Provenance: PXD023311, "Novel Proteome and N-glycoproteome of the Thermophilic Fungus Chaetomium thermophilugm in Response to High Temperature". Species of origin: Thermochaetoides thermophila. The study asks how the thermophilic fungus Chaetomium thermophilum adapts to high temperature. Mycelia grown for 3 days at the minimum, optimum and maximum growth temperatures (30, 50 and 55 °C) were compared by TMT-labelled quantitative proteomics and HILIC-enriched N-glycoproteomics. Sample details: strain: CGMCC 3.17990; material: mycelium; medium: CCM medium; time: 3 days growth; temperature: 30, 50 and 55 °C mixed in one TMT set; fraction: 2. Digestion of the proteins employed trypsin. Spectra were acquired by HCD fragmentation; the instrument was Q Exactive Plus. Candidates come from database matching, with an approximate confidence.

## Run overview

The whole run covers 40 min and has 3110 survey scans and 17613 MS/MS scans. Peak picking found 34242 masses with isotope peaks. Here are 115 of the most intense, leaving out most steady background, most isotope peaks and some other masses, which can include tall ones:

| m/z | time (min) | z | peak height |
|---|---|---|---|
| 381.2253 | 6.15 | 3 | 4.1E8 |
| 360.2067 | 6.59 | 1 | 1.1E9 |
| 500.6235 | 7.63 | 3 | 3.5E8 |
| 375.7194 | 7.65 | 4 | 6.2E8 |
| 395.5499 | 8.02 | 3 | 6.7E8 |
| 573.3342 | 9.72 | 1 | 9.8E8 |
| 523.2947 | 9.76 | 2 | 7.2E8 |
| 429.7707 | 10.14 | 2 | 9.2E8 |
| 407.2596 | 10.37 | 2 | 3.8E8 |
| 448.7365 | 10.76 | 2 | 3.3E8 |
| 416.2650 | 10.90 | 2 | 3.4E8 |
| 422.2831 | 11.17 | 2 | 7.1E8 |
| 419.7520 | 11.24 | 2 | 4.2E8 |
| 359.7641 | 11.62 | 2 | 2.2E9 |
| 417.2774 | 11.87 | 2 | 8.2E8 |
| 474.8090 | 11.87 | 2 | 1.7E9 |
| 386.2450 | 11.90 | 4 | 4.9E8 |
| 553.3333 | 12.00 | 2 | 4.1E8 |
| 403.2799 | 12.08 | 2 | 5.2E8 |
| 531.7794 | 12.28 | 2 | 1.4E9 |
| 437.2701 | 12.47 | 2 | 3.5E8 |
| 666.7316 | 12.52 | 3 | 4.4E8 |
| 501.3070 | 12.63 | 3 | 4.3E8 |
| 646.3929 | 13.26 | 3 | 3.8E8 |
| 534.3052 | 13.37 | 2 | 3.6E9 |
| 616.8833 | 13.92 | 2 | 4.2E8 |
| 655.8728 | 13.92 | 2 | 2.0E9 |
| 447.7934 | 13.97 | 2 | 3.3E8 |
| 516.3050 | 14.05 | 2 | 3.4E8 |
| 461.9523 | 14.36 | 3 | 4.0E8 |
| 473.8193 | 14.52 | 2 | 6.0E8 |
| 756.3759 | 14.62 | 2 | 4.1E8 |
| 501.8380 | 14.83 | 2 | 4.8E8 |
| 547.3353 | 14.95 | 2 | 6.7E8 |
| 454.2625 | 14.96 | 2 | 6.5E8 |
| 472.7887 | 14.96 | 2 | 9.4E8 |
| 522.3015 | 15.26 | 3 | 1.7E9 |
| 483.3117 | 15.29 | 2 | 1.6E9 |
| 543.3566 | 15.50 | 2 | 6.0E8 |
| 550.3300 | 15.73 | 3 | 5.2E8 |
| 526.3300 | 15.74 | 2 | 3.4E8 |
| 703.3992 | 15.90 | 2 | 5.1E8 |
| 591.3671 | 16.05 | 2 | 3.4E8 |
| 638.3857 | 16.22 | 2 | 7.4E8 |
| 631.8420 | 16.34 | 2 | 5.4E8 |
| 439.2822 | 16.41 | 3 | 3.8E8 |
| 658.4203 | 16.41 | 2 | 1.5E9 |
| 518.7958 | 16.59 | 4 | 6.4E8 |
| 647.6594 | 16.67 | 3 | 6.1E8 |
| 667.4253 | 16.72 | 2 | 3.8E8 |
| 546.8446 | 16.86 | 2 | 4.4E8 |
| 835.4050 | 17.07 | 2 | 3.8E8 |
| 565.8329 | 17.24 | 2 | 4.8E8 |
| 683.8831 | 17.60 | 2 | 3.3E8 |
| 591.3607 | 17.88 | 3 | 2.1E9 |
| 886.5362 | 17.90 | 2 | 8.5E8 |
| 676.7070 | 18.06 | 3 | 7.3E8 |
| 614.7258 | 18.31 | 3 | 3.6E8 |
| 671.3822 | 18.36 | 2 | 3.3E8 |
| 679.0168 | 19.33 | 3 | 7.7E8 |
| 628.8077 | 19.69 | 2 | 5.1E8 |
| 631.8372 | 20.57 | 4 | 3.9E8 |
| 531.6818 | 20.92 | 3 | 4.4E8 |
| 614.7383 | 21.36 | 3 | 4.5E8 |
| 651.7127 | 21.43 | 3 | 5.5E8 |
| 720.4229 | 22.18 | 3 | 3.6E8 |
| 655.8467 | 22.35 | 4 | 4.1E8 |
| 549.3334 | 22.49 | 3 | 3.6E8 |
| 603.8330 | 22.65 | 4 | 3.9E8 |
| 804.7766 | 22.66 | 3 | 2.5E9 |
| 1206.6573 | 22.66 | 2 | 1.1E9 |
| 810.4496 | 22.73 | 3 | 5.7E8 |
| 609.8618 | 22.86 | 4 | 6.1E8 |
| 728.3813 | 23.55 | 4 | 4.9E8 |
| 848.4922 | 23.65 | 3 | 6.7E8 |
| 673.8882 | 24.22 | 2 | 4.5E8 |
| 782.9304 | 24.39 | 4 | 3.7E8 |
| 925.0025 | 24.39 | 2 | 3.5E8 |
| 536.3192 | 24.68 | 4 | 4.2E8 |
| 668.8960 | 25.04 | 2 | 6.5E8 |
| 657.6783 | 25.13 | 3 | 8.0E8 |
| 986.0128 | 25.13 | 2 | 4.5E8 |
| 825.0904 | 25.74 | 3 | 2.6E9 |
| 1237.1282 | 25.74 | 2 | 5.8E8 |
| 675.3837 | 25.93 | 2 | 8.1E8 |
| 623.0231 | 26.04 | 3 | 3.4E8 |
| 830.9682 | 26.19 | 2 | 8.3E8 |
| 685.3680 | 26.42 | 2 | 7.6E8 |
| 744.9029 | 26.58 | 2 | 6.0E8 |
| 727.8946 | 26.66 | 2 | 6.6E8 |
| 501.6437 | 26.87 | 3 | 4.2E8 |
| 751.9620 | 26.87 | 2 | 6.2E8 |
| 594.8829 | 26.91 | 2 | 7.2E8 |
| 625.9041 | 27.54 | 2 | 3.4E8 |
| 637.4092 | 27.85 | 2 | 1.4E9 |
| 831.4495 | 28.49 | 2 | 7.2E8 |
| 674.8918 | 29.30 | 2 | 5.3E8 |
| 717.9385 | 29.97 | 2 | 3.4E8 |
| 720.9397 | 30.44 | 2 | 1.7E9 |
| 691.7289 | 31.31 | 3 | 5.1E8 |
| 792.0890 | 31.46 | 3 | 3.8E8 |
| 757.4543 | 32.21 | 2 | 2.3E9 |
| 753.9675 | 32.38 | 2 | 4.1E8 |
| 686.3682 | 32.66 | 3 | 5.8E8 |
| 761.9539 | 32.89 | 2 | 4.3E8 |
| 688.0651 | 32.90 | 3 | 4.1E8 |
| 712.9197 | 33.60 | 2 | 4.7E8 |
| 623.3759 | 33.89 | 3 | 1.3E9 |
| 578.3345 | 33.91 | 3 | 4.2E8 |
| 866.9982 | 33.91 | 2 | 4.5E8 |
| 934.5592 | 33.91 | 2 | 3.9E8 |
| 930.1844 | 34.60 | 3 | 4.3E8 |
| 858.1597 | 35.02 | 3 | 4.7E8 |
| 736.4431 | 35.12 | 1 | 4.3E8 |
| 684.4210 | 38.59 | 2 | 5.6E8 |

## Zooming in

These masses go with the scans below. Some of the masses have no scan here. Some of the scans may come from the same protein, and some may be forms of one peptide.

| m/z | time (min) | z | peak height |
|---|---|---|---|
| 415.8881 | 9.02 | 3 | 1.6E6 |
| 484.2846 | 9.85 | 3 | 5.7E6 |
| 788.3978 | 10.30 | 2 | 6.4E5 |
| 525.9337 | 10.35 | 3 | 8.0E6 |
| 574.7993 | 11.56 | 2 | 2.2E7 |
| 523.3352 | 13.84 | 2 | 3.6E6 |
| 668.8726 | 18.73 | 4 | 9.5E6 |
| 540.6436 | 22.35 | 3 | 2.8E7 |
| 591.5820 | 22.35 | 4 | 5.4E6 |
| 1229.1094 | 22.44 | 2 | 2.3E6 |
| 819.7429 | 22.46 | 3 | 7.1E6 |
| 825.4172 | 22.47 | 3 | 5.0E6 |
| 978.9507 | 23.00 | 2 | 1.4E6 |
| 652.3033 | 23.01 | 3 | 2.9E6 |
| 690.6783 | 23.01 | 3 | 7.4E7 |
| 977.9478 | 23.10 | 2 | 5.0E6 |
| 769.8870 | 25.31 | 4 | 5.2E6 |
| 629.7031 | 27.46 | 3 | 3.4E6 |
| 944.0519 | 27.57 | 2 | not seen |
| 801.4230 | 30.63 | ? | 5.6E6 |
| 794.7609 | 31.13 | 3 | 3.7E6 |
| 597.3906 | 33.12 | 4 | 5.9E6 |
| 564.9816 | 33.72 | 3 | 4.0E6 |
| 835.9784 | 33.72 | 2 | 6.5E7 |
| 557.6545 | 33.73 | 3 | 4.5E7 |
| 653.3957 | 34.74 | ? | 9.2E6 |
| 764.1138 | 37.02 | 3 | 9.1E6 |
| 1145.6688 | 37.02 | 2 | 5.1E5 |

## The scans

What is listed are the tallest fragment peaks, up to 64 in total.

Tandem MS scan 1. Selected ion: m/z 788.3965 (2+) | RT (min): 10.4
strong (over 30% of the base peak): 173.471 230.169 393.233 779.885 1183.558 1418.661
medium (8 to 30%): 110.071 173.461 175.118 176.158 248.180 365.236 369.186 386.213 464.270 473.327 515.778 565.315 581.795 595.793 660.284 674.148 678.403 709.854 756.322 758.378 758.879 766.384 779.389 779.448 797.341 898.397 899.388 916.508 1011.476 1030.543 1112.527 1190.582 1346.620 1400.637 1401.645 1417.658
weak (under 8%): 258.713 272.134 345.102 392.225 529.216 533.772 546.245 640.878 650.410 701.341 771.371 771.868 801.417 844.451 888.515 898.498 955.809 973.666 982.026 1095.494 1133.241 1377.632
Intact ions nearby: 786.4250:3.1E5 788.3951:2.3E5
Hits:
#1 [TMT6plex]-YATLTHNC[Carbamidomethyl]PNR [99%]
Source protein: Dipeptidase (CTHT_0029230, G0S835, Chaetomium thermophilum)
Identified fragments:
* 110.071 = Imm-H
* 175.118 = y1
* 230.169 = whole tag
* 272.134 = y2-NH3
* 365.236 = a1
* 369.186 = y3-NH3
* 386.213 = y3
* 393.233 = b1
* 464.270 = b2
* 515.778 = b7^2
* 529.216 = y4-NH3
* 546.245 = y4
* 565.315 = b3
* 595.793 = b8^2
* 650.410 = a4
* 660.284 = y5
* 678.403 = b4
* 701.341 = b10^2
* 779.389 = prec-H2O^2
* 779.448 = b5
* 779.885 = prec-NH3^2
* 797.341 = y6
* 888.515 = a6
* 898.397 = y7
* 898.498 = b6-H2O
* 916.508 = b6
* 1011.476 = y8
* 1030.543 = b7
* 1095.494 = y9-NH3
* 1112.527 = y9
* 1183.558 = y10
* 1190.582 = b8

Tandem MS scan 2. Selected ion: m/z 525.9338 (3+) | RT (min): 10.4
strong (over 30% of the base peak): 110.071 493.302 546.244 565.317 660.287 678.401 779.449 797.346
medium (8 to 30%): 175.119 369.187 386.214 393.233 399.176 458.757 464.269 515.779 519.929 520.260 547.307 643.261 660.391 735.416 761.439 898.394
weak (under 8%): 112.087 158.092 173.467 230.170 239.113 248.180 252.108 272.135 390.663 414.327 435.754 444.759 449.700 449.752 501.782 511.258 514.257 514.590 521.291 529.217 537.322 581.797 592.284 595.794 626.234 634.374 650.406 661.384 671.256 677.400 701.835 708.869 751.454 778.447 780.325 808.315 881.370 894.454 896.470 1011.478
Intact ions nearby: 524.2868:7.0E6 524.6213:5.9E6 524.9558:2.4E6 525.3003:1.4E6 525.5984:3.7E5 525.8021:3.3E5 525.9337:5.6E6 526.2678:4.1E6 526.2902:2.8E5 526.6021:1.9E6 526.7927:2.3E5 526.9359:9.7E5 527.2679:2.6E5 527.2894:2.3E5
The same neutral mass as scan 1, in a different charge state and at about the same time. Recurring here: scan 1's b8^2, y1, y3, y4, y5, y6, y7 and y8.
Hits:
#1 [TMT6plex]-YATLTHNC[Carbamidomethyl]PNR [99%]
Source protein: Dipeptidase (CTHT_0029230, G0S835, Chaetomium thermophilum)
Identified fragments:
* 110.071 = Imm-H
* 112.087 = Imm-R-NH3
* 158.092 = y1-NH3
* 175.119 = y1
* 230.170 = whole tag
* 239.113 = internal TH
* 252.108 = internal HN
* 272.135 = y2-NH3
* 369.187 = y3-NH3
* 386.214 = y3
* 390.663 = y6-NH3^2
* 393.233 = b1
* 399.176 = y6^2
* 449.700 = y7^2
* 449.752 = b6-H2O^2
* 458.757 = b6^2
* 464.269 = b2
* 515.779 = b7^2
* 519.929 = prec-H2O^3
* 520.260 = prec-NH3^3
* 529.217 = y4-NH3
* 537.322 = a3
* 546.244 = y4
* 547.307 = b3-H2O
* 565.317 = b3
* 592.284 = y10^2
* 595.794 = b8^2
* 643.261 = y5-NH3
* 650.406 = a4
* 660.287 = y5
* 660.391 = b4-H2O
* 678.401 = b4
* 751.454 = a5
* 761.439 = b5-H2O
* 779.449 = b5
* 780.325 = y6-NH3
* 797.346 = y6
* 881.370 = y7-NH3
* 898.394 = y7
* 1011.478 = y8

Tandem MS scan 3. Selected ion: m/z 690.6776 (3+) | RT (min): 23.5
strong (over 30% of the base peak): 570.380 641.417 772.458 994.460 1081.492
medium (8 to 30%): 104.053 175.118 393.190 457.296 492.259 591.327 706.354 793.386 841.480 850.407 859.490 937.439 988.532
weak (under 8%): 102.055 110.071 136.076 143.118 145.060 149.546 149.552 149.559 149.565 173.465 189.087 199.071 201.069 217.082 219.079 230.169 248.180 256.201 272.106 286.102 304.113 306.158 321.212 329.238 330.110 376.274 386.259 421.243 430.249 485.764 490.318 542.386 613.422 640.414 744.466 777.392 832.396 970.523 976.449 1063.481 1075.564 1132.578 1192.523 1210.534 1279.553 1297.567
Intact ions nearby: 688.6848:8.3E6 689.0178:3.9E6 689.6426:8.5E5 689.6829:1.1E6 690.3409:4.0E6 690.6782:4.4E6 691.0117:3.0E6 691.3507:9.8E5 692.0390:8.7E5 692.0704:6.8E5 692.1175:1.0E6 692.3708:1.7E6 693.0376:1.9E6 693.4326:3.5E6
Hits: unidentified
Part of the spectrum fits: [TMT6plex]-VGALAMSESGSGSDVVSMR, charge 3, m/z 690.34; its peaks: y1 175.118, y2 306.158, b2 386.259, y3 393.190, b3 457.296, y4 492.259, b4 570.380, y5 591.327, b5 641.417, y6 706.354, b6 772.458, y7 793.386, y8 850.407, b7 859.490, y9 937.439, b8 988.532, y10 994.460, b9 1075.564, y11 1081.492, y12 1210.534, y13 1297.567

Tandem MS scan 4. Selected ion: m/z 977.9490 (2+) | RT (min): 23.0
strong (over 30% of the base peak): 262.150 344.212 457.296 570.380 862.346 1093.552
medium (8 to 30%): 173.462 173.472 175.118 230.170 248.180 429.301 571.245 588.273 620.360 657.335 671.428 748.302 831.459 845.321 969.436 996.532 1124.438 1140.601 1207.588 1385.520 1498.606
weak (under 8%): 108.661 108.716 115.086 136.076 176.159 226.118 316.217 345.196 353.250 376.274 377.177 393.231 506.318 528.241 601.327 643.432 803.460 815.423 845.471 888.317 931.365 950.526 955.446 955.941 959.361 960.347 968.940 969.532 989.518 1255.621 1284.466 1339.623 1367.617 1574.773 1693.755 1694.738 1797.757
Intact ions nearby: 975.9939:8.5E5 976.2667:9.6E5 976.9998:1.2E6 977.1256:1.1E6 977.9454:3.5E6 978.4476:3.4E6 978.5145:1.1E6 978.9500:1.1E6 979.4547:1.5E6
Hits:
#1 [TMT6plex]-NILTC[Carbamidomethyl]FN[Deamidated]NC[Carbamidomethyl]PNDSR [99%]
Source protein: GPI anchored serine-threonine rich protein (CTHT_0046300, G0S9L3, Chaetomium thermophilum)
Identified fragments:
* 175.118 = y1
* 230.170 = whole tag
* 262.150 = y2
* 316.217 = a1
* 344.212 = b1
* 377.177 = y3
* 429.301 = a2
* 457.296 = b2
* 570.380 = b3
* 571.245 = y5-NH3
* 588.273 = y5
* 643.432 = a4
* 671.428 = b4
* 748.302 = y6
* 803.460 = a5
* 831.459 = b5
* 845.321 = y7-NH3
* 862.346 = y7
* 959.361 = y8-H2O
* 960.347 = y8-NH3
* 968.940 = prec-H2O^2
* 969.436 = prec-NH3^2
* 1093.552 = b7
* 1124.438 = y9
* 1207.588 = b8
* 1284.466 = y10
* 1339.623 = a9
* 1367.617 = b9
* 1385.520 = y11
* 1498.606 = y12
* 1693.755 = b12

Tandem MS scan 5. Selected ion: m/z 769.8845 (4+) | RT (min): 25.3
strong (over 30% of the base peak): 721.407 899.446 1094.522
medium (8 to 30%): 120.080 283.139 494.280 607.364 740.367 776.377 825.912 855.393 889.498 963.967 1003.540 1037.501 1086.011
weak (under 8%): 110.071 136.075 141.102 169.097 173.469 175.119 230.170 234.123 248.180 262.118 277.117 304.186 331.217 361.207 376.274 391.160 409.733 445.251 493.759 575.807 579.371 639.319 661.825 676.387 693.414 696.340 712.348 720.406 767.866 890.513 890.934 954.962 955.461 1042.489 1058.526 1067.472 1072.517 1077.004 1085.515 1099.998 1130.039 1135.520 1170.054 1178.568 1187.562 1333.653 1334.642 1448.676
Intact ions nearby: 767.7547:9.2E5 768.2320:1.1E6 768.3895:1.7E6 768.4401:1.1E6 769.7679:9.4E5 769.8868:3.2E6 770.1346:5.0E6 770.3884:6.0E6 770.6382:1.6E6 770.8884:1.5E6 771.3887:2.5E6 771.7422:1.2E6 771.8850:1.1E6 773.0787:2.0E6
Hits:
#1 [TMT6plex]-TYINPANFEFVQTVRPDDTPTHER [99%]
Source protein: ATP-dependent RNA helicase (CTHT_0033080, G0S5I5, Chaetomium thermophilum)
Identified fragments:
* 110.071 = Imm-H
* 120.080 = Imm-F
* 136.075 = Imm-Y
* 141.102 = internal PA-CO
* 169.097 = internal PA
* 175.119 = y1
* 230.170 = whole tag
* 234.123 = internal NF-CO
* 262.118 = internal NF
* 277.117 = internal FE
* 283.139 = internal NPA
* 331.217 = b1
* 391.160 = internal NFE
* 494.280 = b2
* 579.371 = a3
* 607.364 = b3
* 639.319 = y5
* 661.825 = y11^2
* 693.414 = a4
* 712.348 = y12^2
* 721.407 = b4
* 740.367 = y6
* 767.866 = y13-NH3^2
* 776.377 = y13^2
* 825.912 = y14^2
* 855.393 = y7
* 889.498 = b6
* 890.934 = y15-NH3^2
* 899.446 = y15^2
* 954.962 = y16-H2O^2
* 955.461 = y16-NH3^2
* 963.967 = y16^2
* 1003.540 = b7
* 1037.501 = y17^2
* 1067.472 = y9
* 1085.515 = y18-H2O^2
* 1086.011 = y18-NH3^2
* 1094.522 = y18^2
* 1130.039 = y19^2
* 1170.054 = y20-NH3^2
* 1178.568 = y20^2

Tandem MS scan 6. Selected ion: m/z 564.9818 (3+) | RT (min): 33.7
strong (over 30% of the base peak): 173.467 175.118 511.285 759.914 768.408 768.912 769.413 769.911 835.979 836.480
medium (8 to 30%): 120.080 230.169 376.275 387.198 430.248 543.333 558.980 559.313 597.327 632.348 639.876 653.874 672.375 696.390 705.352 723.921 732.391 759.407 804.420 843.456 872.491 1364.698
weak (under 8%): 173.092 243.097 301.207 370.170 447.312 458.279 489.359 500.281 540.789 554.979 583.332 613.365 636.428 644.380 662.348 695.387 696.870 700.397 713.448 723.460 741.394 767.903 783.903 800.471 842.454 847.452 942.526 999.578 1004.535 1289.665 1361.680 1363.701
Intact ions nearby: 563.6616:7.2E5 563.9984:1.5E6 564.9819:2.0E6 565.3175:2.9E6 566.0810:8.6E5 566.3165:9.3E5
Hits: no peptide assigned

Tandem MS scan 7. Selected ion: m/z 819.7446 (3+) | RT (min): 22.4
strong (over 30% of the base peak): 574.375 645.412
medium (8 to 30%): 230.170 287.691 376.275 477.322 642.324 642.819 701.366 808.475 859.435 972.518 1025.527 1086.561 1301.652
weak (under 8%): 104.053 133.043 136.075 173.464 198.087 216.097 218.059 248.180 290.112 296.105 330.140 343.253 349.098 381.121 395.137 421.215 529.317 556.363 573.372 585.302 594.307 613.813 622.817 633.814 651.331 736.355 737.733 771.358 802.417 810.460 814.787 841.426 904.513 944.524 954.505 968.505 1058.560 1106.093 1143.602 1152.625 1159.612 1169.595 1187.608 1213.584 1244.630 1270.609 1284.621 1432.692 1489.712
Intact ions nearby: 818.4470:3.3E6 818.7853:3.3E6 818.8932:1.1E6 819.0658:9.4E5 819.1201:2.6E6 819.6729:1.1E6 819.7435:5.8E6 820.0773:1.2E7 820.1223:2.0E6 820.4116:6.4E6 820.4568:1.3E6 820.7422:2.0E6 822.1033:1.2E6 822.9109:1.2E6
Hits:
#1 [TMT6plex]-IGEGDTGLNTGGMGC[Carbamidomethyl]YAPTK[TMT6plex] [99%]
Source protein: Putative bifunctional purine biosynthetic protein (CTHT_0070180, G0SHI9, Chaetomium thermophilum)
Identified fragments:
* 104.053 = Imm-M
* 133.043 = Imm-C(cam)
* 136.075 = Imm-Y
* 198.087 = internal NT-H2O
* 216.097 = internal NT
* 218.059 = internal GC[Carbamidomethyl]
* 230.170 = whole tag
* 287.691 = y3^2
* 330.140 = internal NTGG
* 343.253 = b1
* 349.098 = internal MGC[Carbamidomethyl]
* 376.275 = y1
* 381.121 = internal GC[Carbamidomethyl]Y
* 395.137 = internal C[Carbamidomethyl]YA
* 477.322 = y2
* 529.317 = b3
* 556.363 = y3-H2O
* 574.375 = y3
* 645.412 = y4
* 701.366 = b5
* 802.417 = b6
* 808.475 = y5
* 841.426 = b7-H2O
* 859.435 = b7
* 944.524 = a8
* 954.505 = b8-H2O
* 968.505 = y6
* 972.518 = b8
* 1025.527 = y7
* 1058.560 = a9
* 1086.561 = b9
* 1159.612 = a10
* 1169.595 = b10-H2O
* 1187.608 = b10
* 1213.584 = y9
* 1244.630 = b11
* 1270.609 = y10
* 1284.621 = b12-NH3
* 1301.652 = b12
* 1432.692 = b13
* 1489.712 = b14

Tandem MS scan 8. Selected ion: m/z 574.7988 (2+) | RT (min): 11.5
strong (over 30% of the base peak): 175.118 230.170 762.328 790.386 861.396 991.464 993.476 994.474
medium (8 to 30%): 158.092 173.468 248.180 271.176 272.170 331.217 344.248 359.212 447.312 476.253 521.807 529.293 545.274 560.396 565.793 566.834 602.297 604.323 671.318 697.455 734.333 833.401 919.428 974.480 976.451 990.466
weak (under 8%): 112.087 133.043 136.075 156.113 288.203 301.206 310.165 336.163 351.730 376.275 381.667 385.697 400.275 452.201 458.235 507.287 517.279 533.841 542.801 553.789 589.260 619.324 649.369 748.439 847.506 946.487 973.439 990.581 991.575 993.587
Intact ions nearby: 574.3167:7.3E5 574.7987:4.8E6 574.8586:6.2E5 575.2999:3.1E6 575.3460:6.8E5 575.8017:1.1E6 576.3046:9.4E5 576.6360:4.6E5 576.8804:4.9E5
Hits:
#1 [TMT6plex]-EGEGC[Carbamidomethyl]VLR [99%]
Source protein: Putative bifunctional purine biosynthetic protein (CTHT_0070180, G0SHI9, Chaetomium thermophilum)
Identified fragments:
* 112.087 = Imm-R-NH3
* 133.043 = Imm-C(cam)
* 158.092 = y1-NH3
* 175.118 = y1
* 230.170 = whole tag
* 271.176 = y2-NH3
* 288.203 = y2
* 331.217 = a1
* 359.212 = b1
* 517.279 = a3
* 529.293 = y4-H2O
* 545.274 = b3
* 565.793 = prec-H2O^2
* 602.297 = b4
* 604.323 = y5
* 734.333 = a5
* 762.328 = b5
* 790.386 = y7
* 833.401 = a6
* 861.396 = b6
* 946.487 = a7
* 974.480 = b7

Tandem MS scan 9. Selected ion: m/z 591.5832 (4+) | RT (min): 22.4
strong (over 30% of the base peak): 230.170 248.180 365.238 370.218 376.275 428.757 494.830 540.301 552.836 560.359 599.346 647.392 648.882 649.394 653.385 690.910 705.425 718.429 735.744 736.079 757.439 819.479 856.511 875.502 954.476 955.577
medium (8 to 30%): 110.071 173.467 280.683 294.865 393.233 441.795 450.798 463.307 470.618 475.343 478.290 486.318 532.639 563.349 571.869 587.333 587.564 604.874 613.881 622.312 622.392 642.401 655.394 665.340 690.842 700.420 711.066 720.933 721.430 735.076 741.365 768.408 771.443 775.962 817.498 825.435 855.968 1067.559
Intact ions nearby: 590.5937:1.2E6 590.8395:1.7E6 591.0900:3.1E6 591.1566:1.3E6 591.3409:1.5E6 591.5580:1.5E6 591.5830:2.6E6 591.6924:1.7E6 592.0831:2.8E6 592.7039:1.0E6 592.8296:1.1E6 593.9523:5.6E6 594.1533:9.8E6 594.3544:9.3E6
Hits:
#1 [TMT6plex]-YFLN[Deamidated]GELVAEDK[TMT6plex]PRPR [99%]
Source protein: NAD-independent histone deacetylase-like protein (CTHT_0024130, G0S5A6, Chaetomium thermophilum)
Identified fragments:
* 230.170 = whole tag
* 294.865 = y5^3
* 365.238 = a1
* 393.233 = b1
* 441.795 = y5^2
* 470.618 = y10^3
* 532.639 = y12^3
* 540.301 = b2
* 599.346 = y8^2
* 648.882 = y9^2
* 653.385 = b3
* 705.425 = y10^2
* 768.408 = b4
* 825.435 = b5
* 855.968 = y13^2
* 954.476 = b6
* 1067.559 = b7

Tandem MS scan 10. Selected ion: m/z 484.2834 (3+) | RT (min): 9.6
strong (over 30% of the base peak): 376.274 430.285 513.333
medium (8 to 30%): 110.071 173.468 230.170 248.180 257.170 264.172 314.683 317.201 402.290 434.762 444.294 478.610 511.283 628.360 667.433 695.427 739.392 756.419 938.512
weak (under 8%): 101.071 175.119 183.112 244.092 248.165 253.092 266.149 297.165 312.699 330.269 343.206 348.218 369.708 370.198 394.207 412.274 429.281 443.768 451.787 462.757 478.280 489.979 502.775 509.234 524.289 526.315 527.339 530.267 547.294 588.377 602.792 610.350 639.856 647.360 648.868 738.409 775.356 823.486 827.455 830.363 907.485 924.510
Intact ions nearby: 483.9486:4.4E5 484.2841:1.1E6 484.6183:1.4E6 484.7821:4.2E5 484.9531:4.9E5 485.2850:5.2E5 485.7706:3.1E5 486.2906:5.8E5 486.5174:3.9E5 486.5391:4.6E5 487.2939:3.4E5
Hits:
#1 [TMT6plex]-SLPPAQDHK[TMT6plex] [99%]
Source protein: Putative bifunctional purine biosynthetic protein (CTHT_0070180, G0SHI9, Chaetomium thermophilum)
Identified fragments:
* 101.071 = Imm-Q
* 110.071 = Imm-H
* 230.170 = whole tag
* 244.092 = internal QD
* 253.092 = internal DH
* 257.170 = y2^2
* 266.149 = internal PPA
* 314.683 = y3^2
* 317.201 = b1
* 369.708 = y4-H2O^2
* 370.198 = y4-NH3^2
* 376.274 = y1
* 394.207 = internal PPAQ
* 402.290 = a2
* 412.274 = b2-H2O
* 430.285 = b2
* 462.757 = y6^2
* 478.280 = prec-H2O^3
* 478.610 = prec-NH3^3
* 502.775 = y7-NH3^2
* 509.234 = internal PPAQD
* 511.283 = y7^2
* 513.333 = y2
* 527.339 = b3
* 610.350 = y3-H2O
* 628.360 = y3
* 667.433 = a5
* 695.427 = b5
* 738.409 = y4-H2O
* 739.392 = y4-NH3
* 756.419 = y4
* 823.486 = b6
* 827.455 = y5
* 907.485 = y6-NH3
* 924.510 = y6
* 938.512 = b7

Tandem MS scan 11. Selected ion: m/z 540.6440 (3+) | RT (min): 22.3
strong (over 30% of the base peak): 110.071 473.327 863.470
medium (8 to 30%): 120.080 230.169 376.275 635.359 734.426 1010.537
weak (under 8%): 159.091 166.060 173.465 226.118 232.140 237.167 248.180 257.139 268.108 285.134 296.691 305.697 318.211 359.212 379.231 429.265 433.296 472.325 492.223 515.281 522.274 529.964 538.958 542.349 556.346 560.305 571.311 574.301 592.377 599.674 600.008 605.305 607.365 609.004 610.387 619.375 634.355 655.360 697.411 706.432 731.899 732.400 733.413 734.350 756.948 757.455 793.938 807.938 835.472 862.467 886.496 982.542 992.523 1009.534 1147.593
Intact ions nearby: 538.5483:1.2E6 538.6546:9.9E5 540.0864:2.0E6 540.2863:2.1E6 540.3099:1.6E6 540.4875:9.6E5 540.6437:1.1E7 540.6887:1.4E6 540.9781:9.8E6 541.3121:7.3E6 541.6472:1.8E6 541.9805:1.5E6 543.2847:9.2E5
Hits:
#1 [TMT6plex]-EYLVEFHPK[TMT6plex] [99%]
Source protein: Cytochrome c oxidase-like protein (CTHT_0014210, G0S1N2, Chaetomium thermophilum)
Identified fragments:
* 110.071 = Imm-H
* 120.080 = Imm-F
* 230.169 = whole tag
* 237.167 = y2^2
* 257.139 = internal FH-CO
* 285.134 = internal FH
* 305.697 = y3^2
* 359.212 = b1
* 376.275 = y1
* 379.231 = y4^2
* 473.327 = y2
* 522.274 = b2
* 574.301 = b7^2
* 592.377 = y3-H2O
* 607.365 = a3
* 610.387 = y3
* 635.359 = b3
* 706.432 = a4
* 734.426 = b4
* 757.455 = y4
* 835.472 = a5
* 863.470 = b5
* 886.496 = y5
* 982.542 = a6
* 992.523 = b6-H2O
* 1010.537 = b6
* 1147.593 = b7

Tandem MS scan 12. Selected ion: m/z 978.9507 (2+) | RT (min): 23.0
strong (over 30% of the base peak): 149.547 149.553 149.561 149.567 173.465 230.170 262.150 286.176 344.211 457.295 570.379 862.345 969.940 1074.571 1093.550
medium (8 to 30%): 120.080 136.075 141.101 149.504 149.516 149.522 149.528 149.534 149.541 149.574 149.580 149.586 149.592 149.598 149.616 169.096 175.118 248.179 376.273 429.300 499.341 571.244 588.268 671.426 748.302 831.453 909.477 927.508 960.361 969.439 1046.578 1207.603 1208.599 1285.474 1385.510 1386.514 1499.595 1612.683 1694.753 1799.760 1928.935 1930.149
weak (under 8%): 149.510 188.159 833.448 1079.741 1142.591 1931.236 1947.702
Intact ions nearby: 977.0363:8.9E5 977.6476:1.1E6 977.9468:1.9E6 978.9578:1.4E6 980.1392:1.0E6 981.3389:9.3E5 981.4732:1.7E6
Hits:
#1 [TMT6plex]-NILTC[Carbamidomethyl]FN[Deamidated]NC[Carbamidomethyl]PNDSR via the M+2 peak [90%]
Source protein: GPI anchored serine-threonine rich protein (CTHT_0046300, G0S9L3, Chaetomium thermophilum)
Identified fragments:
* 120.080 = Imm-F
* 175.118 = y1
* 230.170 = whole tag
* 262.150 = y2
* 344.211 = b1
* 429.300 = a2
* 457.295 = b2
* 570.379 = b3
* 571.244 = y5-NH3
* 588.268 = y5
* 671.426 = b4
* 748.302 = y6
* 831.453 = b5
* 862.345 = y7
* 969.439 = prec-NH3^2
* 969.940 = prec-NH3^2 13C
* 1093.550 = b7
* 1207.603 = b8
* 1208.599 = b8 13C
* 1385.510 = y11
* 1386.514 = y11 13C

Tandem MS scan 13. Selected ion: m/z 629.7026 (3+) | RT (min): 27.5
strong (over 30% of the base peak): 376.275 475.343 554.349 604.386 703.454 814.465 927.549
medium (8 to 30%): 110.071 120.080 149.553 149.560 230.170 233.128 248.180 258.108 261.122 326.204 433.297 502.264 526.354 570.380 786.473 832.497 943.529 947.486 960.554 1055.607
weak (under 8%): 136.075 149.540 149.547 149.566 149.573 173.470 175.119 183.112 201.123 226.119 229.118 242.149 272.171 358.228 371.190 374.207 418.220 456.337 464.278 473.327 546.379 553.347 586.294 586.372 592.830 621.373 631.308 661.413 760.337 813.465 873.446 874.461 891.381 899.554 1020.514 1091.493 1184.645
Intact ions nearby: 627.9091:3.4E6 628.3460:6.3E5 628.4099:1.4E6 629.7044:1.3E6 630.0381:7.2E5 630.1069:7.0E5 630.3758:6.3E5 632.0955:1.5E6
Hits:
#1 [TMT6plex]-AGPVPYLQEVEVK[TMT6plex] [99%]
Source protein: Putative bifunctional purine biosynthetic protein (CTHT_0070180, G0SHI9, Chaetomium thermophilum)
Identified fragments:
* 136.075 = Imm-Y
* 201.123 = internal EV-CO
* 229.118 = internal EV
* 230.170 = whole tag
* 233.128 = internal PY-CO
* 242.149 = internal LQ
* 258.108 = internal QE
* 261.122 = internal PY
* 358.228 = b2
* 371.190 = internal LQE
* 374.207 = internal PYL
* 376.275 = y1
* 475.343 = y2
* 502.264 = internal PYLQ
* 526.354 = a4
* 554.349 = b4
* 586.372 = y3-H2O
* 604.386 = y3
* 631.308 = internal PYLQE
* 703.454 = y4
* 786.473 = a6
* 814.465 = b6
* 832.497 = y5
* 899.554 = a7
* 927.549 = b7
* 943.529 = y6-NH3
* 960.554 = y6
* 1055.607 = b8
* 1184.645 = b9

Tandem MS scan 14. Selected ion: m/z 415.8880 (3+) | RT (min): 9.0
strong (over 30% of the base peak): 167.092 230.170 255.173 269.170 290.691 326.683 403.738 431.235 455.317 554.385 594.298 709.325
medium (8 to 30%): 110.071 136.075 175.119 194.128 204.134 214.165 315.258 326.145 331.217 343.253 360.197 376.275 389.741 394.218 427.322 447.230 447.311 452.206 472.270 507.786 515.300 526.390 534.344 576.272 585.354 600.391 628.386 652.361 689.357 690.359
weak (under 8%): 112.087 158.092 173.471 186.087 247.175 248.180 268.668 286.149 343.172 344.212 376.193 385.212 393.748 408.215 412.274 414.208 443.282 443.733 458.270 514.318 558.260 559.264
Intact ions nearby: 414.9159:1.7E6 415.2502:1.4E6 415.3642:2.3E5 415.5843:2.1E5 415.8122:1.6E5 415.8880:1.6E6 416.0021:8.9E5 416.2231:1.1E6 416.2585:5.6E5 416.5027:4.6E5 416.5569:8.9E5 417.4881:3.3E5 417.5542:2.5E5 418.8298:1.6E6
Hits:
#1 [TMT6plex]-LH[Carbamidomethyl]DYAGQR [90%]
Source protein: GPI anchored serine-threonine rich protein (CTHT_0046300, G0S9L3, Chaetomium thermophilum)
Identified fragments:
* 110.071 = Imm-H
* 112.087 = Imm-R-NH3
* 136.075 = Imm-Y
* 158.092 = y1-NH3
* 175.119 = y1
* 230.170 = whole tag
* 269.170 = b2^2
* 286.149 = y2-NH3
* 315.258 = a1
* 326.683 = b3^2
* 343.172 = y3-NH3
* 343.253 = b1
* 360.197 = y3
* 408.215 = b4^2
* 414.208 = y4-NH3
* 431.235 = y4
* 443.733 = b5^2
* 452.206 = y7^2
* 594.298 = y5
* 652.361 = b3
* 709.325 = y6

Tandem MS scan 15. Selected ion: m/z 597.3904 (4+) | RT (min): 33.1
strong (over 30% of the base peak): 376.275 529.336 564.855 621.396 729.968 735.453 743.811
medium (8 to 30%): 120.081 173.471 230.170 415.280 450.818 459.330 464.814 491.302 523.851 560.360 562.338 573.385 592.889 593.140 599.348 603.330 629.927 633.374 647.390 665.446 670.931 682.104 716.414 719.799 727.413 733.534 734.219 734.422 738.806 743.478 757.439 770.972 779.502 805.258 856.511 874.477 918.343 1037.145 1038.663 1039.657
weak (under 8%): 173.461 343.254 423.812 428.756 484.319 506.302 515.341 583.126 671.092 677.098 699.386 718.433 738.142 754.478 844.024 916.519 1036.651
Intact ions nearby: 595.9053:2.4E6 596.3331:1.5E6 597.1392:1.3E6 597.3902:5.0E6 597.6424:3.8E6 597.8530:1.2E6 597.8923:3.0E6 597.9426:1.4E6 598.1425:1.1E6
Hits:
#1 [TMT6plex]-IK[TMT6plex]EVEALVEAIK[TMT6plex]K[TMT6plex] [99%]
Source protein: Oxidoreductase-like protein (CTHT_0032850, G0S5G2, Chaetomium thermophilum)
Identified fragments:
* 230.170 = whole tag
* 343.254 = b1
* 376.275 = y1
* 415.280 = b3^2
* 423.812 = y3^2
* 450.818 = y4-NH3^2
* 459.330 = y4^2
* 464.814 = b4^2
* 515.341 = y5-NH3^2
* 523.851 = y5^2
* 529.336 = b5^2
* 564.855 = b6^2
* 573.385 = y6^2
* 592.889 = prec-H2O^4
* 593.140 = prec-NH3^4
* 621.396 = b7^2
* 629.927 = y7^2
* 665.446 = y8^2
* 670.931 = b8^2
* 671.092 = b12^3
* 682.104 = y12^3
* 729.968 = y9^2
* 733.534 = y2
* 735.453 = b9^2
* 770.972 = b10^2
* 779.502 = y10^2
* 844.024 = y11^2
* 1039.657 = b5-H2O

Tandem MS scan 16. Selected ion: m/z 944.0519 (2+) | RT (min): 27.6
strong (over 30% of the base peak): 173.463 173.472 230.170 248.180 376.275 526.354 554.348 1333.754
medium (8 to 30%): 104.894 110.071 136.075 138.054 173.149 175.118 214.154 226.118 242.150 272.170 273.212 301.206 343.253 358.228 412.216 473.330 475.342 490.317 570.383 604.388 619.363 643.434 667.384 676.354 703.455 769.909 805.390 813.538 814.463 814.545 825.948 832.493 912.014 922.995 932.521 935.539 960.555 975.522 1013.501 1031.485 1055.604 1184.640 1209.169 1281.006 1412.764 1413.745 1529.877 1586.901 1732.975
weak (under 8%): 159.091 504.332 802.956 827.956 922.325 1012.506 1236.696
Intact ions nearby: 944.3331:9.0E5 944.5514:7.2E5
Same neutral mass as scan 13, in a different charge state and at about the same time. Recurring here: that scan's b8, b9, y1, y2, y3, y4, y5 and y6.
Hits:
#1 [TMT6plex]-AGPVPYLQEVEVK[TMT6plex] [99%]
Source protein: Putative bifunctional purine biosynthetic protein (CTHT_0070180, G0SHI9, Chaetomium thermophilum)
Identified fragments:
* 136.075 = Imm-Y
* 230.170 = whole tag
* 273.212 = a1
* 301.206 = b1
* 358.228 = b2
* 376.275 = y1
* 475.342 = y2
* 526.354 = a4
* 554.348 = b4
* 604.388 = y3
* 667.384 = y9^2
* 703.455 = y4
* 814.463 = b6
* 832.493 = y5
* 935.539 = prec-NH3^2
* 960.555 = y6
* 1055.604 = b8
* 1184.640 = b9
* 1236.696 = y8
* 1333.754 = y9
* 1412.764 = b11
* 1529.877 = y11
* 1586.901 = y12

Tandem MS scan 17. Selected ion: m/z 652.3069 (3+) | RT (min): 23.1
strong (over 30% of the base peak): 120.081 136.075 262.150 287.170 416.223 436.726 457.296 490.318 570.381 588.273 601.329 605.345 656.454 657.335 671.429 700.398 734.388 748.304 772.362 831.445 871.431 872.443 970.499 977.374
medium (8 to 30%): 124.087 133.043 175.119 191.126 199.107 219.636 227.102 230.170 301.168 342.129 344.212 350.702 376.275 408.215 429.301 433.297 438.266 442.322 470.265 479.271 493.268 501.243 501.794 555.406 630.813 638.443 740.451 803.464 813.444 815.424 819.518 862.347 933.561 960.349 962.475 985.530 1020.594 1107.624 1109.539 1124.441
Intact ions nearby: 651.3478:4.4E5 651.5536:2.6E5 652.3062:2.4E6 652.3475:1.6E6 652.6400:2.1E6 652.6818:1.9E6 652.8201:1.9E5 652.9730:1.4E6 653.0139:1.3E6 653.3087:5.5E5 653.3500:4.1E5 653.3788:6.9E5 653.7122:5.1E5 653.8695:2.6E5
Same neutral mass as scan 4, in a different charge state and at about the same time. Recurring here: that scan's b3, b4, y1, y2, y5, y6, y7 and y9.
Hits:
#1 [TMT6plex]-NILTC[Carbamidomethyl]FN[Deamidated]NC[Carbamidomethyl]PNDSR [75%]
#2 [TMT6plex]-NILTC[Carbamidomethyl]FNN[Deamidated]C[Carbamidomethyl]PNDSR [15%]
Source protein: GPI anchored serine-threonine rich protein (CTHT_0046300, G0S9L3, Chaetomium thermophilum)
Identified fragments for the leading candidate:
* 120.081 = Imm-F
* 133.043 = Imm-C(cam)
* 175.119 = y1
* 230.170 = whole tag
* 262.150 = y2
* 344.212 = b1
* 429.301 = a2
* 457.296 = b2
* 570.381 = b3
* 588.273 = y5
* 671.429 = b4
* 748.304 = y6
* 813.444 = b5-H2O
* 862.347 = y7
* 960.349 = y8-NH3
* 977.374 = y8
* 1124.441 = y9

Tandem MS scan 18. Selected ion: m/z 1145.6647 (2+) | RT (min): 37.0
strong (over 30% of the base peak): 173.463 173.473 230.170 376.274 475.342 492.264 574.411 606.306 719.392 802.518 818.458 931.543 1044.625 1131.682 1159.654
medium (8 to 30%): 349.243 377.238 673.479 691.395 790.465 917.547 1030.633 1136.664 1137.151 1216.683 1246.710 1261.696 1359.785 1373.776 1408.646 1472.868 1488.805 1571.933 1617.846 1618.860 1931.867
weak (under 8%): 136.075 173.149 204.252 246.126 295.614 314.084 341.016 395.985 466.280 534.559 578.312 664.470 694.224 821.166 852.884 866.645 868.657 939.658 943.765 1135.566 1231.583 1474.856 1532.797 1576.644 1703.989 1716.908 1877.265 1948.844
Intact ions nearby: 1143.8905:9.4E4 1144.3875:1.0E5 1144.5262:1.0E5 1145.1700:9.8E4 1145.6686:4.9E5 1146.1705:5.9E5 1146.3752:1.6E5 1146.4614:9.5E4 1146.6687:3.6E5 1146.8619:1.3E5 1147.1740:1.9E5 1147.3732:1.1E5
Hits:
#1 [TMT6plex]-FDNLVLLDTLDEVVVK[TMT6plex] [99%]
Source protein: 5'-nucleotidase-like protein (CTHT_0072030, G0SFT2, Chaetomium thermophilum)
Identified fragments:
* 230.170 = whole tag
* 349.243 = a1
* 376.274 = y1
* 377.238 = b1
* 475.342 = y2
* 492.264 = b2
* 574.411 = y3
* 578.312 = a3
* 606.306 = b3
* 673.479 = y4
* 691.395 = a4
* 719.392 = b4
* 790.465 = a5
* 802.518 = y5
* 818.458 = b5
* 917.547 = y6
* 931.543 = b6
* 1030.633 = y7
* 1044.625 = b7
* 1131.682 = y8
* 1136.664 = prec-H2O^2
* 1137.151 = prec-NH3^2
* 1159.654 = b8
* 1246.710 = y9
* 1359.785 = y10
* 1373.776 = b10
* 1472.868 = y11
* 1488.805 = b11
* 1571.933 = y12
* 1617.846 = b12
* 1618.860 = b12 13C
* 1716.908 = b13

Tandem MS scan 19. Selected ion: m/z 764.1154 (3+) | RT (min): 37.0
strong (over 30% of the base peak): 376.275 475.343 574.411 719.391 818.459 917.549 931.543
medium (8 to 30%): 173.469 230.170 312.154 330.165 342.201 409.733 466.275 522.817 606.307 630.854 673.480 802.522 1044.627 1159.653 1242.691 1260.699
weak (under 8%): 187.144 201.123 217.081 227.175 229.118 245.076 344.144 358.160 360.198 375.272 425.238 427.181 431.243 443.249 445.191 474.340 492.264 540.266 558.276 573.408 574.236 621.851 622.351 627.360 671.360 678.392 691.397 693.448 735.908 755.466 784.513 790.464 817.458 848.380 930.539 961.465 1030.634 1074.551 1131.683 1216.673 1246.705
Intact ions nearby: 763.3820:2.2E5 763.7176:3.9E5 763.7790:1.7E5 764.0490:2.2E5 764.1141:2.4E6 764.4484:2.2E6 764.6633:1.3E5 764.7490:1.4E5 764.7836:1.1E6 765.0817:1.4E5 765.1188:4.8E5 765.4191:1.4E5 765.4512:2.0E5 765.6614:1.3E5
Same neutral mass as scan 18, at another charge and at about the same time. Shared peaks include scan 18's y2, y3, y4, y5, y6, y7, y8 and y9.
Hits:
#1 [TMT6plex]-FDNLVLLDTLDEVVVK[TMT6plex] [99%]
Source protein: 5'-nucleotidase-like protein (CTHT_0072030, G0SFT2, Chaetomium thermophilum)
Identified fragments:
* 201.123 = internal LD-CO
* 217.081 = internal DT
* 227.175 = internal LL
* 229.118 = internal LD
* 230.170 = whole tag
* 245.076 = internal DE
* 312.154 = internal LDT-H2O
* 330.165 = internal LDT
* 342.201 = internal LLD
* 344.144 = internal DEV
* 358.160 = internal LDE
* 376.275 = y1
* 443.249 = internal LLDT
* 445.191 = internal DTLD
* 475.343 = y2
* 492.264 = b2
* 574.411 = y3
* 606.307 = b3
* 673.480 = y4
* 691.397 = a4
* 719.391 = b4
* 784.513 = y5-H2O
* 790.464 = a5
* 802.522 = y5
* 818.459 = b5
* 917.549 = y6
* 931.543 = b6
* 1030.634 = y7
* 1044.627 = b7
* 1131.683 = y8
* 1159.653 = b8
* 1242.691 = b9-H2O
* 1246.705 = y9
* 1260.699 = b9

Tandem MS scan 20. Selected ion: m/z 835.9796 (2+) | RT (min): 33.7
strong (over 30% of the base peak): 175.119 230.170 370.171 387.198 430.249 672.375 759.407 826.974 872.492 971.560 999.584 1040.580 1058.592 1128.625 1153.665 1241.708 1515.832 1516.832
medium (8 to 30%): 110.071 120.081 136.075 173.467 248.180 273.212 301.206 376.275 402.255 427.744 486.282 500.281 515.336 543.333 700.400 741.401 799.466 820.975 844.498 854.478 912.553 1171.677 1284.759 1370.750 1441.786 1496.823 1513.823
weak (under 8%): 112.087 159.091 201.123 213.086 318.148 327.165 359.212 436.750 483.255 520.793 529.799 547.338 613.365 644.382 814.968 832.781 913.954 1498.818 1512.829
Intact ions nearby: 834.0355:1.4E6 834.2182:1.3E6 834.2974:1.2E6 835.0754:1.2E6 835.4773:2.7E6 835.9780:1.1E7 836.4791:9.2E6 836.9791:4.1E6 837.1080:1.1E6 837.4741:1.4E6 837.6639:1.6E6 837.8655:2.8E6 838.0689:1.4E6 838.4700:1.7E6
Hits:
#1 [TMT6plex]-AELESIVSLLPDR [99%]
Source protein: ATP-dependent RNA helicase (CTHT_0033080, G0S5I5, Chaetomium thermophilum)
Identified fragments:
* 112.087 = Imm-R-NH3
* 175.119 = y1
* 201.123 = internal SI
* 213.086 = internal PD
* 230.170 = whole tag
* 273.212 = a1
* 301.206 = b1
* 370.171 = y3-NH3
* 387.198 = y3
* 402.255 = a2
* 430.249 = b2
* 483.255 = y4-NH3
* 500.281 = y4
* 515.336 = a3
* 543.333 = b3
* 613.365 = y5
* 644.382 = a4
* 672.375 = b4
* 700.400 = y6
* 741.401 = b5-H2O
* 759.407 = b5
* 799.466 = y7
* 826.974 = prec-H2O^2
* 844.498 = a6
* 854.478 = b6-H2O
* 872.492 = b6
* 912.553 = y8
* 971.560 = b7
* 999.584 = y9
* 1040.580 = b8-H2O
* 1058.592 = b8
* 1128.625 = y10
* 1153.665 = b9-H2O
* 1171.677 = b9
* 1241.708 = y11
* 1284.759 = b10
* 1370.750 = y12

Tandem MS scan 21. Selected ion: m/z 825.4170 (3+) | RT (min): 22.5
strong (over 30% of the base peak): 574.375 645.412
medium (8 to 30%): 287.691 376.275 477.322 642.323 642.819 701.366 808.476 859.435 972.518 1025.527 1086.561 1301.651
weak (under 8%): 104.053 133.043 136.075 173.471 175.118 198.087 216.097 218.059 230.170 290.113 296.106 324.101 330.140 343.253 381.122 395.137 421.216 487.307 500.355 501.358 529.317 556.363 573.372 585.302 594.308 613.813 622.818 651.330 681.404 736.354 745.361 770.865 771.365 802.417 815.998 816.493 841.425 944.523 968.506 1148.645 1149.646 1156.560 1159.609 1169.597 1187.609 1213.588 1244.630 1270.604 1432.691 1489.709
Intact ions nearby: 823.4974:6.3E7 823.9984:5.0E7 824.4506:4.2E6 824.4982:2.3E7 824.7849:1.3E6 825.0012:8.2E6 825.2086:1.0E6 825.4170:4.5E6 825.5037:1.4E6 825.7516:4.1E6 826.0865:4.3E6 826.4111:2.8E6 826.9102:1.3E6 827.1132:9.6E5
Hits:
#1 [TMT6plex]-IGEGDTGLNTGGM[Oxidation]GC[Carbamidomethyl]YAPTK[TMT6plex] via the M+1 peak [90%]
Source protein: Putative bifunctional purine biosynthetic protein (CTHT_0070180, G0SHI9, Chaetomium thermophilum)
Identified fragments:
* 104.053 = Imm-M
* 133.043 = Imm-C(cam)
* 136.075 = Imm-Y
* 198.087 = internal NT-H2O
* 216.097 = internal NT
* 218.059 = internal GC[Carbamidomethyl]
* 230.170 = whole tag
* 287.691 = y3^2
* 296.106 = internal C[Carbamidomethyl]Y-CO
* 324.101 = internal C[Carbamidomethyl]Y
* 330.140 = internal NTGG
* 343.253 = b1
* 376.275 = y1
* 381.122 = internal GC[Carbamidomethyl]Y
* 395.137 = internal C[Carbamidomethyl]YA
* 477.322 = y2
* 529.317 = b3
* 556.363 = y3-H2O
* 574.375 = y3
* 645.412 = y4
* 701.366 = b5
* 802.417 = b6
* 808.476 = y5
* 841.425 = b7-H2O
* 859.435 = b7
* 944.523 = a8
* 968.506 = y6
* 972.518 = b8
* 1025.527 = y7
* 1086.561 = b9
* 1159.609 = a10
* 1169.597 = b10-H2O
* 1187.609 = b10
* 1244.630 = b11
* 1301.651 = b12

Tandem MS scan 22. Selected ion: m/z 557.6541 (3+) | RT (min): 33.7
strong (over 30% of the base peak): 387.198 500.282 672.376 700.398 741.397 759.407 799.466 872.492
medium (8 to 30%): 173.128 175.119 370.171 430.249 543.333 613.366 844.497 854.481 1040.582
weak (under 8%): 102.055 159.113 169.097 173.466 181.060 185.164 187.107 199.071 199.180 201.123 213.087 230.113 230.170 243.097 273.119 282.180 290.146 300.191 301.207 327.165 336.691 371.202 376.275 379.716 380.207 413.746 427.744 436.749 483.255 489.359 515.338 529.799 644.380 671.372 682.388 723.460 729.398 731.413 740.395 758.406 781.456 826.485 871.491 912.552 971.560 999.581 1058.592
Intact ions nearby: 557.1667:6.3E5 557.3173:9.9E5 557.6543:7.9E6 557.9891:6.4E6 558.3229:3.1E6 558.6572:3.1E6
The same neutral mass as scan 20, in a different charge state and at about the same time. Shared peaks include that scan's y1, y3, y4, y5, y6, y7, y8 and y9.
Hits:
#1 [TMT6plex]-AELESIVSLLPDR [99%]
Source protein: ATP-dependent RNA helicase (CTHT_0033080, G0S5I5, Chaetomium thermophilum)
Identified fragments:
* 102.055 = Imm-E
* 159.113 = internal VS-CO
* 169.097 = internal VS-H2O
* 173.128 = internal SI-CO
* 175.119 = y1
* 187.107 = internal VS
* 201.123 = internal SI
* 213.087 = internal PD
* 230.170 = whole tag
* 273.119 = y2-NH3
* 282.180 = internal SIV-H2O
* 290.146 = y2
* 300.191 = internal SIV
* 301.207 = b1
* 370.171 = y3-NH3
* 387.198 = y3
* 430.249 = b2
* 483.255 = y4-NH3
* 500.282 = y4
* 515.338 = a3
* 543.333 = b3
* 613.366 = y5
* 644.380 = a4
* 672.376 = b4
* 682.388 = y6-H2O
* 700.398 = y6
* 731.413 = a5
* 741.397 = b5-H2O
* 759.407 = b5
* 781.456 = y7-H2O
* 799.466 = y7
* 844.497 = a6
* 854.481 = b6-H2O
* 872.492 = b6
* 912.552 = y8
* 971.560 = b7
* 999.581 = y9
* 1040.582 = b8-H2O
* 1058.592 = b8

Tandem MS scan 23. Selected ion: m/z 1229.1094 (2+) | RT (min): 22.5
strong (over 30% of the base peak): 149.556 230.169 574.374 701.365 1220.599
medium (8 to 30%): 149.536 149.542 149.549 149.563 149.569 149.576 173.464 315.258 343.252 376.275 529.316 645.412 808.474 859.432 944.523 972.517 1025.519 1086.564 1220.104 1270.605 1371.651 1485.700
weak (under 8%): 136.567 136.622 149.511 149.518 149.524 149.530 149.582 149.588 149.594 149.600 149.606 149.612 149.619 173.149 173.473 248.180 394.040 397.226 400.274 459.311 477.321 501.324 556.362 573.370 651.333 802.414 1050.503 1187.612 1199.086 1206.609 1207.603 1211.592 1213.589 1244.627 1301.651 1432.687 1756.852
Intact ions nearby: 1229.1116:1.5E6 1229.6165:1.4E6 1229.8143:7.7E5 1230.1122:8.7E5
Same neutral mass as scan 7, at another charge and at about the same time. Shared peaks include that scan's y1, y2, y3, y4, y5, y7, y9 and y10.
Hits:
#1 [TMT6plex]-IGEGDTGLNTGGMGC[Carbamidomethyl]YAPTK[TMT6plex] [99%]
Source protein: Putative bifunctional purine biosynthetic protein (CTHT_0070180, G0SHI9, Chaetomium thermophilum)
Identified fragments:
* 230.169 = whole tag
* 315.258 = a1
* 343.252 = b1
* 376.275 = y1
* 400.274 = b2
* 459.311 = y2-H2O
* 477.321 = y2
* 501.324 = a3
* 529.316 = b3
* 556.362 = y3-H2O
* 574.374 = y3
* 645.412 = y4
* 701.365 = b5
* 802.414 = b6
* 808.474 = y5
* 859.432 = b7
* 944.523 = a8
* 972.517 = b8
* 1025.519 = y7
* 1086.564 = b9
* 1187.612 = b10
* 1213.589 = y9
* 1220.104 = prec-H2O^2
* 1220.599 = prec-NH3^2
* 1244.627 = b11
* 1270.605 = y10
* 1301.651 = b12
* 1371.651 = y11
* 1432.687 = b13
* 1485.700 = y12
* 1756.852 = y15

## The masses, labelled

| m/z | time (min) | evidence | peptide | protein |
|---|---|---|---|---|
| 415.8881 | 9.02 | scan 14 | [TMT6plex]-LH[Carbamidomethyl]DYAGQR | GPI anchored serine-threonine rich protein (G0S9L3) |
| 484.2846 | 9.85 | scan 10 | [TMT6plex]-SLPPAQDHK[TMT6plex] | Putative bifunctional purine biosynthetic protein (G0SHI9) |
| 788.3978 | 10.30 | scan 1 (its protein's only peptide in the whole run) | [TMT6plex]-YATLTHNC[Carbamidomethyl]PNR | Dipeptidase (G0S835) (rests on one peptide) |
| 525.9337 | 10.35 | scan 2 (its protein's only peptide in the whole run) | [TMT6plex]-YATLTHNC[Carbamidomethyl]PNR | Dipeptidase (G0S835) (rests on one peptide) |
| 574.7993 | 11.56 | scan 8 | [TMT6plex]-EGEGC[Carbamidomethyl]VLR | Putative bifunctional purine biosynthetic protein (G0SHI9) |
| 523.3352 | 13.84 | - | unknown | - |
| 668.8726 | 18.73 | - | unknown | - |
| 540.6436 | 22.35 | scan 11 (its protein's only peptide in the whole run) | [TMT6plex]-EYLVEFHPK[TMT6plex] | Cytochrome c oxidase-like protein (G0S1N2) (rests on one peptide) |
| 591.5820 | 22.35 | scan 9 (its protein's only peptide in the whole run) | [TMT6plex]-YFLN[Deamidated]GELVAEDK[TMT6plex]PRPR | NAD-independent histone deacetylase-like protein (G0S5A6) (rests on one peptide) |
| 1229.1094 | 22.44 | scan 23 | [TMT6plex]-IGEGDTGLNTGGMGC[Carbamidomethyl]YAPTK[TMT6plex] | Putative bifunctional purine biosynthetic protein (G0SHI9) |
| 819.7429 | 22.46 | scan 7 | [TMT6plex]-IGEGDTGLNTGGMGC[Carbamidomethyl]YAPTK[TMT6plex] | Putative bifunctional purine biosynthetic protein (G0SHI9) |
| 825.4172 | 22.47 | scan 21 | [TMT6plex]-IGEGDTGLNTGGM[Oxidation]GC[Carbamidomethyl]YAPTK[TMT6plex] via the M+1 peak | Putative bifunctional purine biosynthetic protein (G0SHI9) |
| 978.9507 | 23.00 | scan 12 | [TMT6plex]-NILTC[Carbamidomethyl]FN[Deamidated]NC[Carbamidomethyl]PNDSR via the M+2 peak | GPI anchored serine-threonine rich protein (G0S9L3) |
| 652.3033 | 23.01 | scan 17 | [TMT6plex]-NILTC[Carbamidomethyl]FN[Deamidated]NC[Carbamidomethyl]PNDSR (uncertain) | GPI anchored serine-threonine rich protein (G0S9L3) |
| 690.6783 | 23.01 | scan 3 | unknown | - |
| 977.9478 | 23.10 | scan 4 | [TMT6plex]-NILTC[Carbamidomethyl]FN[Deamidated]NC[Carbamidomethyl]PNDSR | GPI anchored serine-threonine rich protein (G0S9L3) |
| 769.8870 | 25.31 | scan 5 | [TMT6plex]-TYINPANFEFVQTVRPDDTPTHER | ATP-dependent RNA helicase (G0S5I5) |
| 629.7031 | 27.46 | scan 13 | [TMT6plex]-AGPVPYLQEVEVK[TMT6plex] | Putative bifunctional purine biosynthetic protein (G0SHI9) |
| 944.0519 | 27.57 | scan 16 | [TMT6plex]-AGPVPYLQEVEVK[TMT6plex] | Putative bifunctional purine biosynthetic protein (G0SHI9) |
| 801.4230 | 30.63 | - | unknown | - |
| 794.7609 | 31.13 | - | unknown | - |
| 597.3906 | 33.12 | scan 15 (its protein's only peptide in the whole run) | [TMT6plex]-IK[TMT6plex]EVEALVEAIK[TMT6plex]K[TMT6plex] | Oxidoreductase-like protein (G0S5G2) (rests on one peptide) |
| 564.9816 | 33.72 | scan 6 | unknown | - |
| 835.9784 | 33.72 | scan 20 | [TMT6plex]-AELESIVSLLPDR | ATP-dependent RNA helicase (G0S5I5) |
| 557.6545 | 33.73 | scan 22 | [TMT6plex]-AELESIVSLLPDR | ATP-dependent RNA helicase (G0S5I5) |
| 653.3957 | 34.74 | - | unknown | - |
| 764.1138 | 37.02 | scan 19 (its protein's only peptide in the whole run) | [TMT6plex]-FDNLVLLDTLDEVVVK[TMT6plex] | 5'-nucleotidase-like protein (G0SFT2) (rests on one peptide) |
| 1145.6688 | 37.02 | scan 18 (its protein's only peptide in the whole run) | [TMT6plex]-FDNLVLLDTLDEVVVK[TMT6plex] | 5'-nucleotidase-like protein (G0SFT2) (rests on one peptide) |

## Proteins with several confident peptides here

- Scans 4, 12, 14 and 17: 2 peptides of GPI anchored serine-threonine rich protein (CTHT_0046300, G0S9L3, Chaetomium thermophilum). These scans cover residues 57-78 of its 162 residues.
- Scans 5, 20 and 22: 2 peptides of ATP-dependent RNA helicase (CTHT_0033080, G0S5I5, Chaetomium thermophilum). These scans cover residues 255-267 and 291-314 of its 632 residues.
- Scans 7, 8, 10, 13, 16, 21 and 23: 4 peptides of Putative bifunctional purine biosynthetic protein (CTHT_0070180, G0SHI9, Chaetomium thermophilum). These scans cover residues 211-219, 221-240, 318-330 and 772-779 of its 786 residues.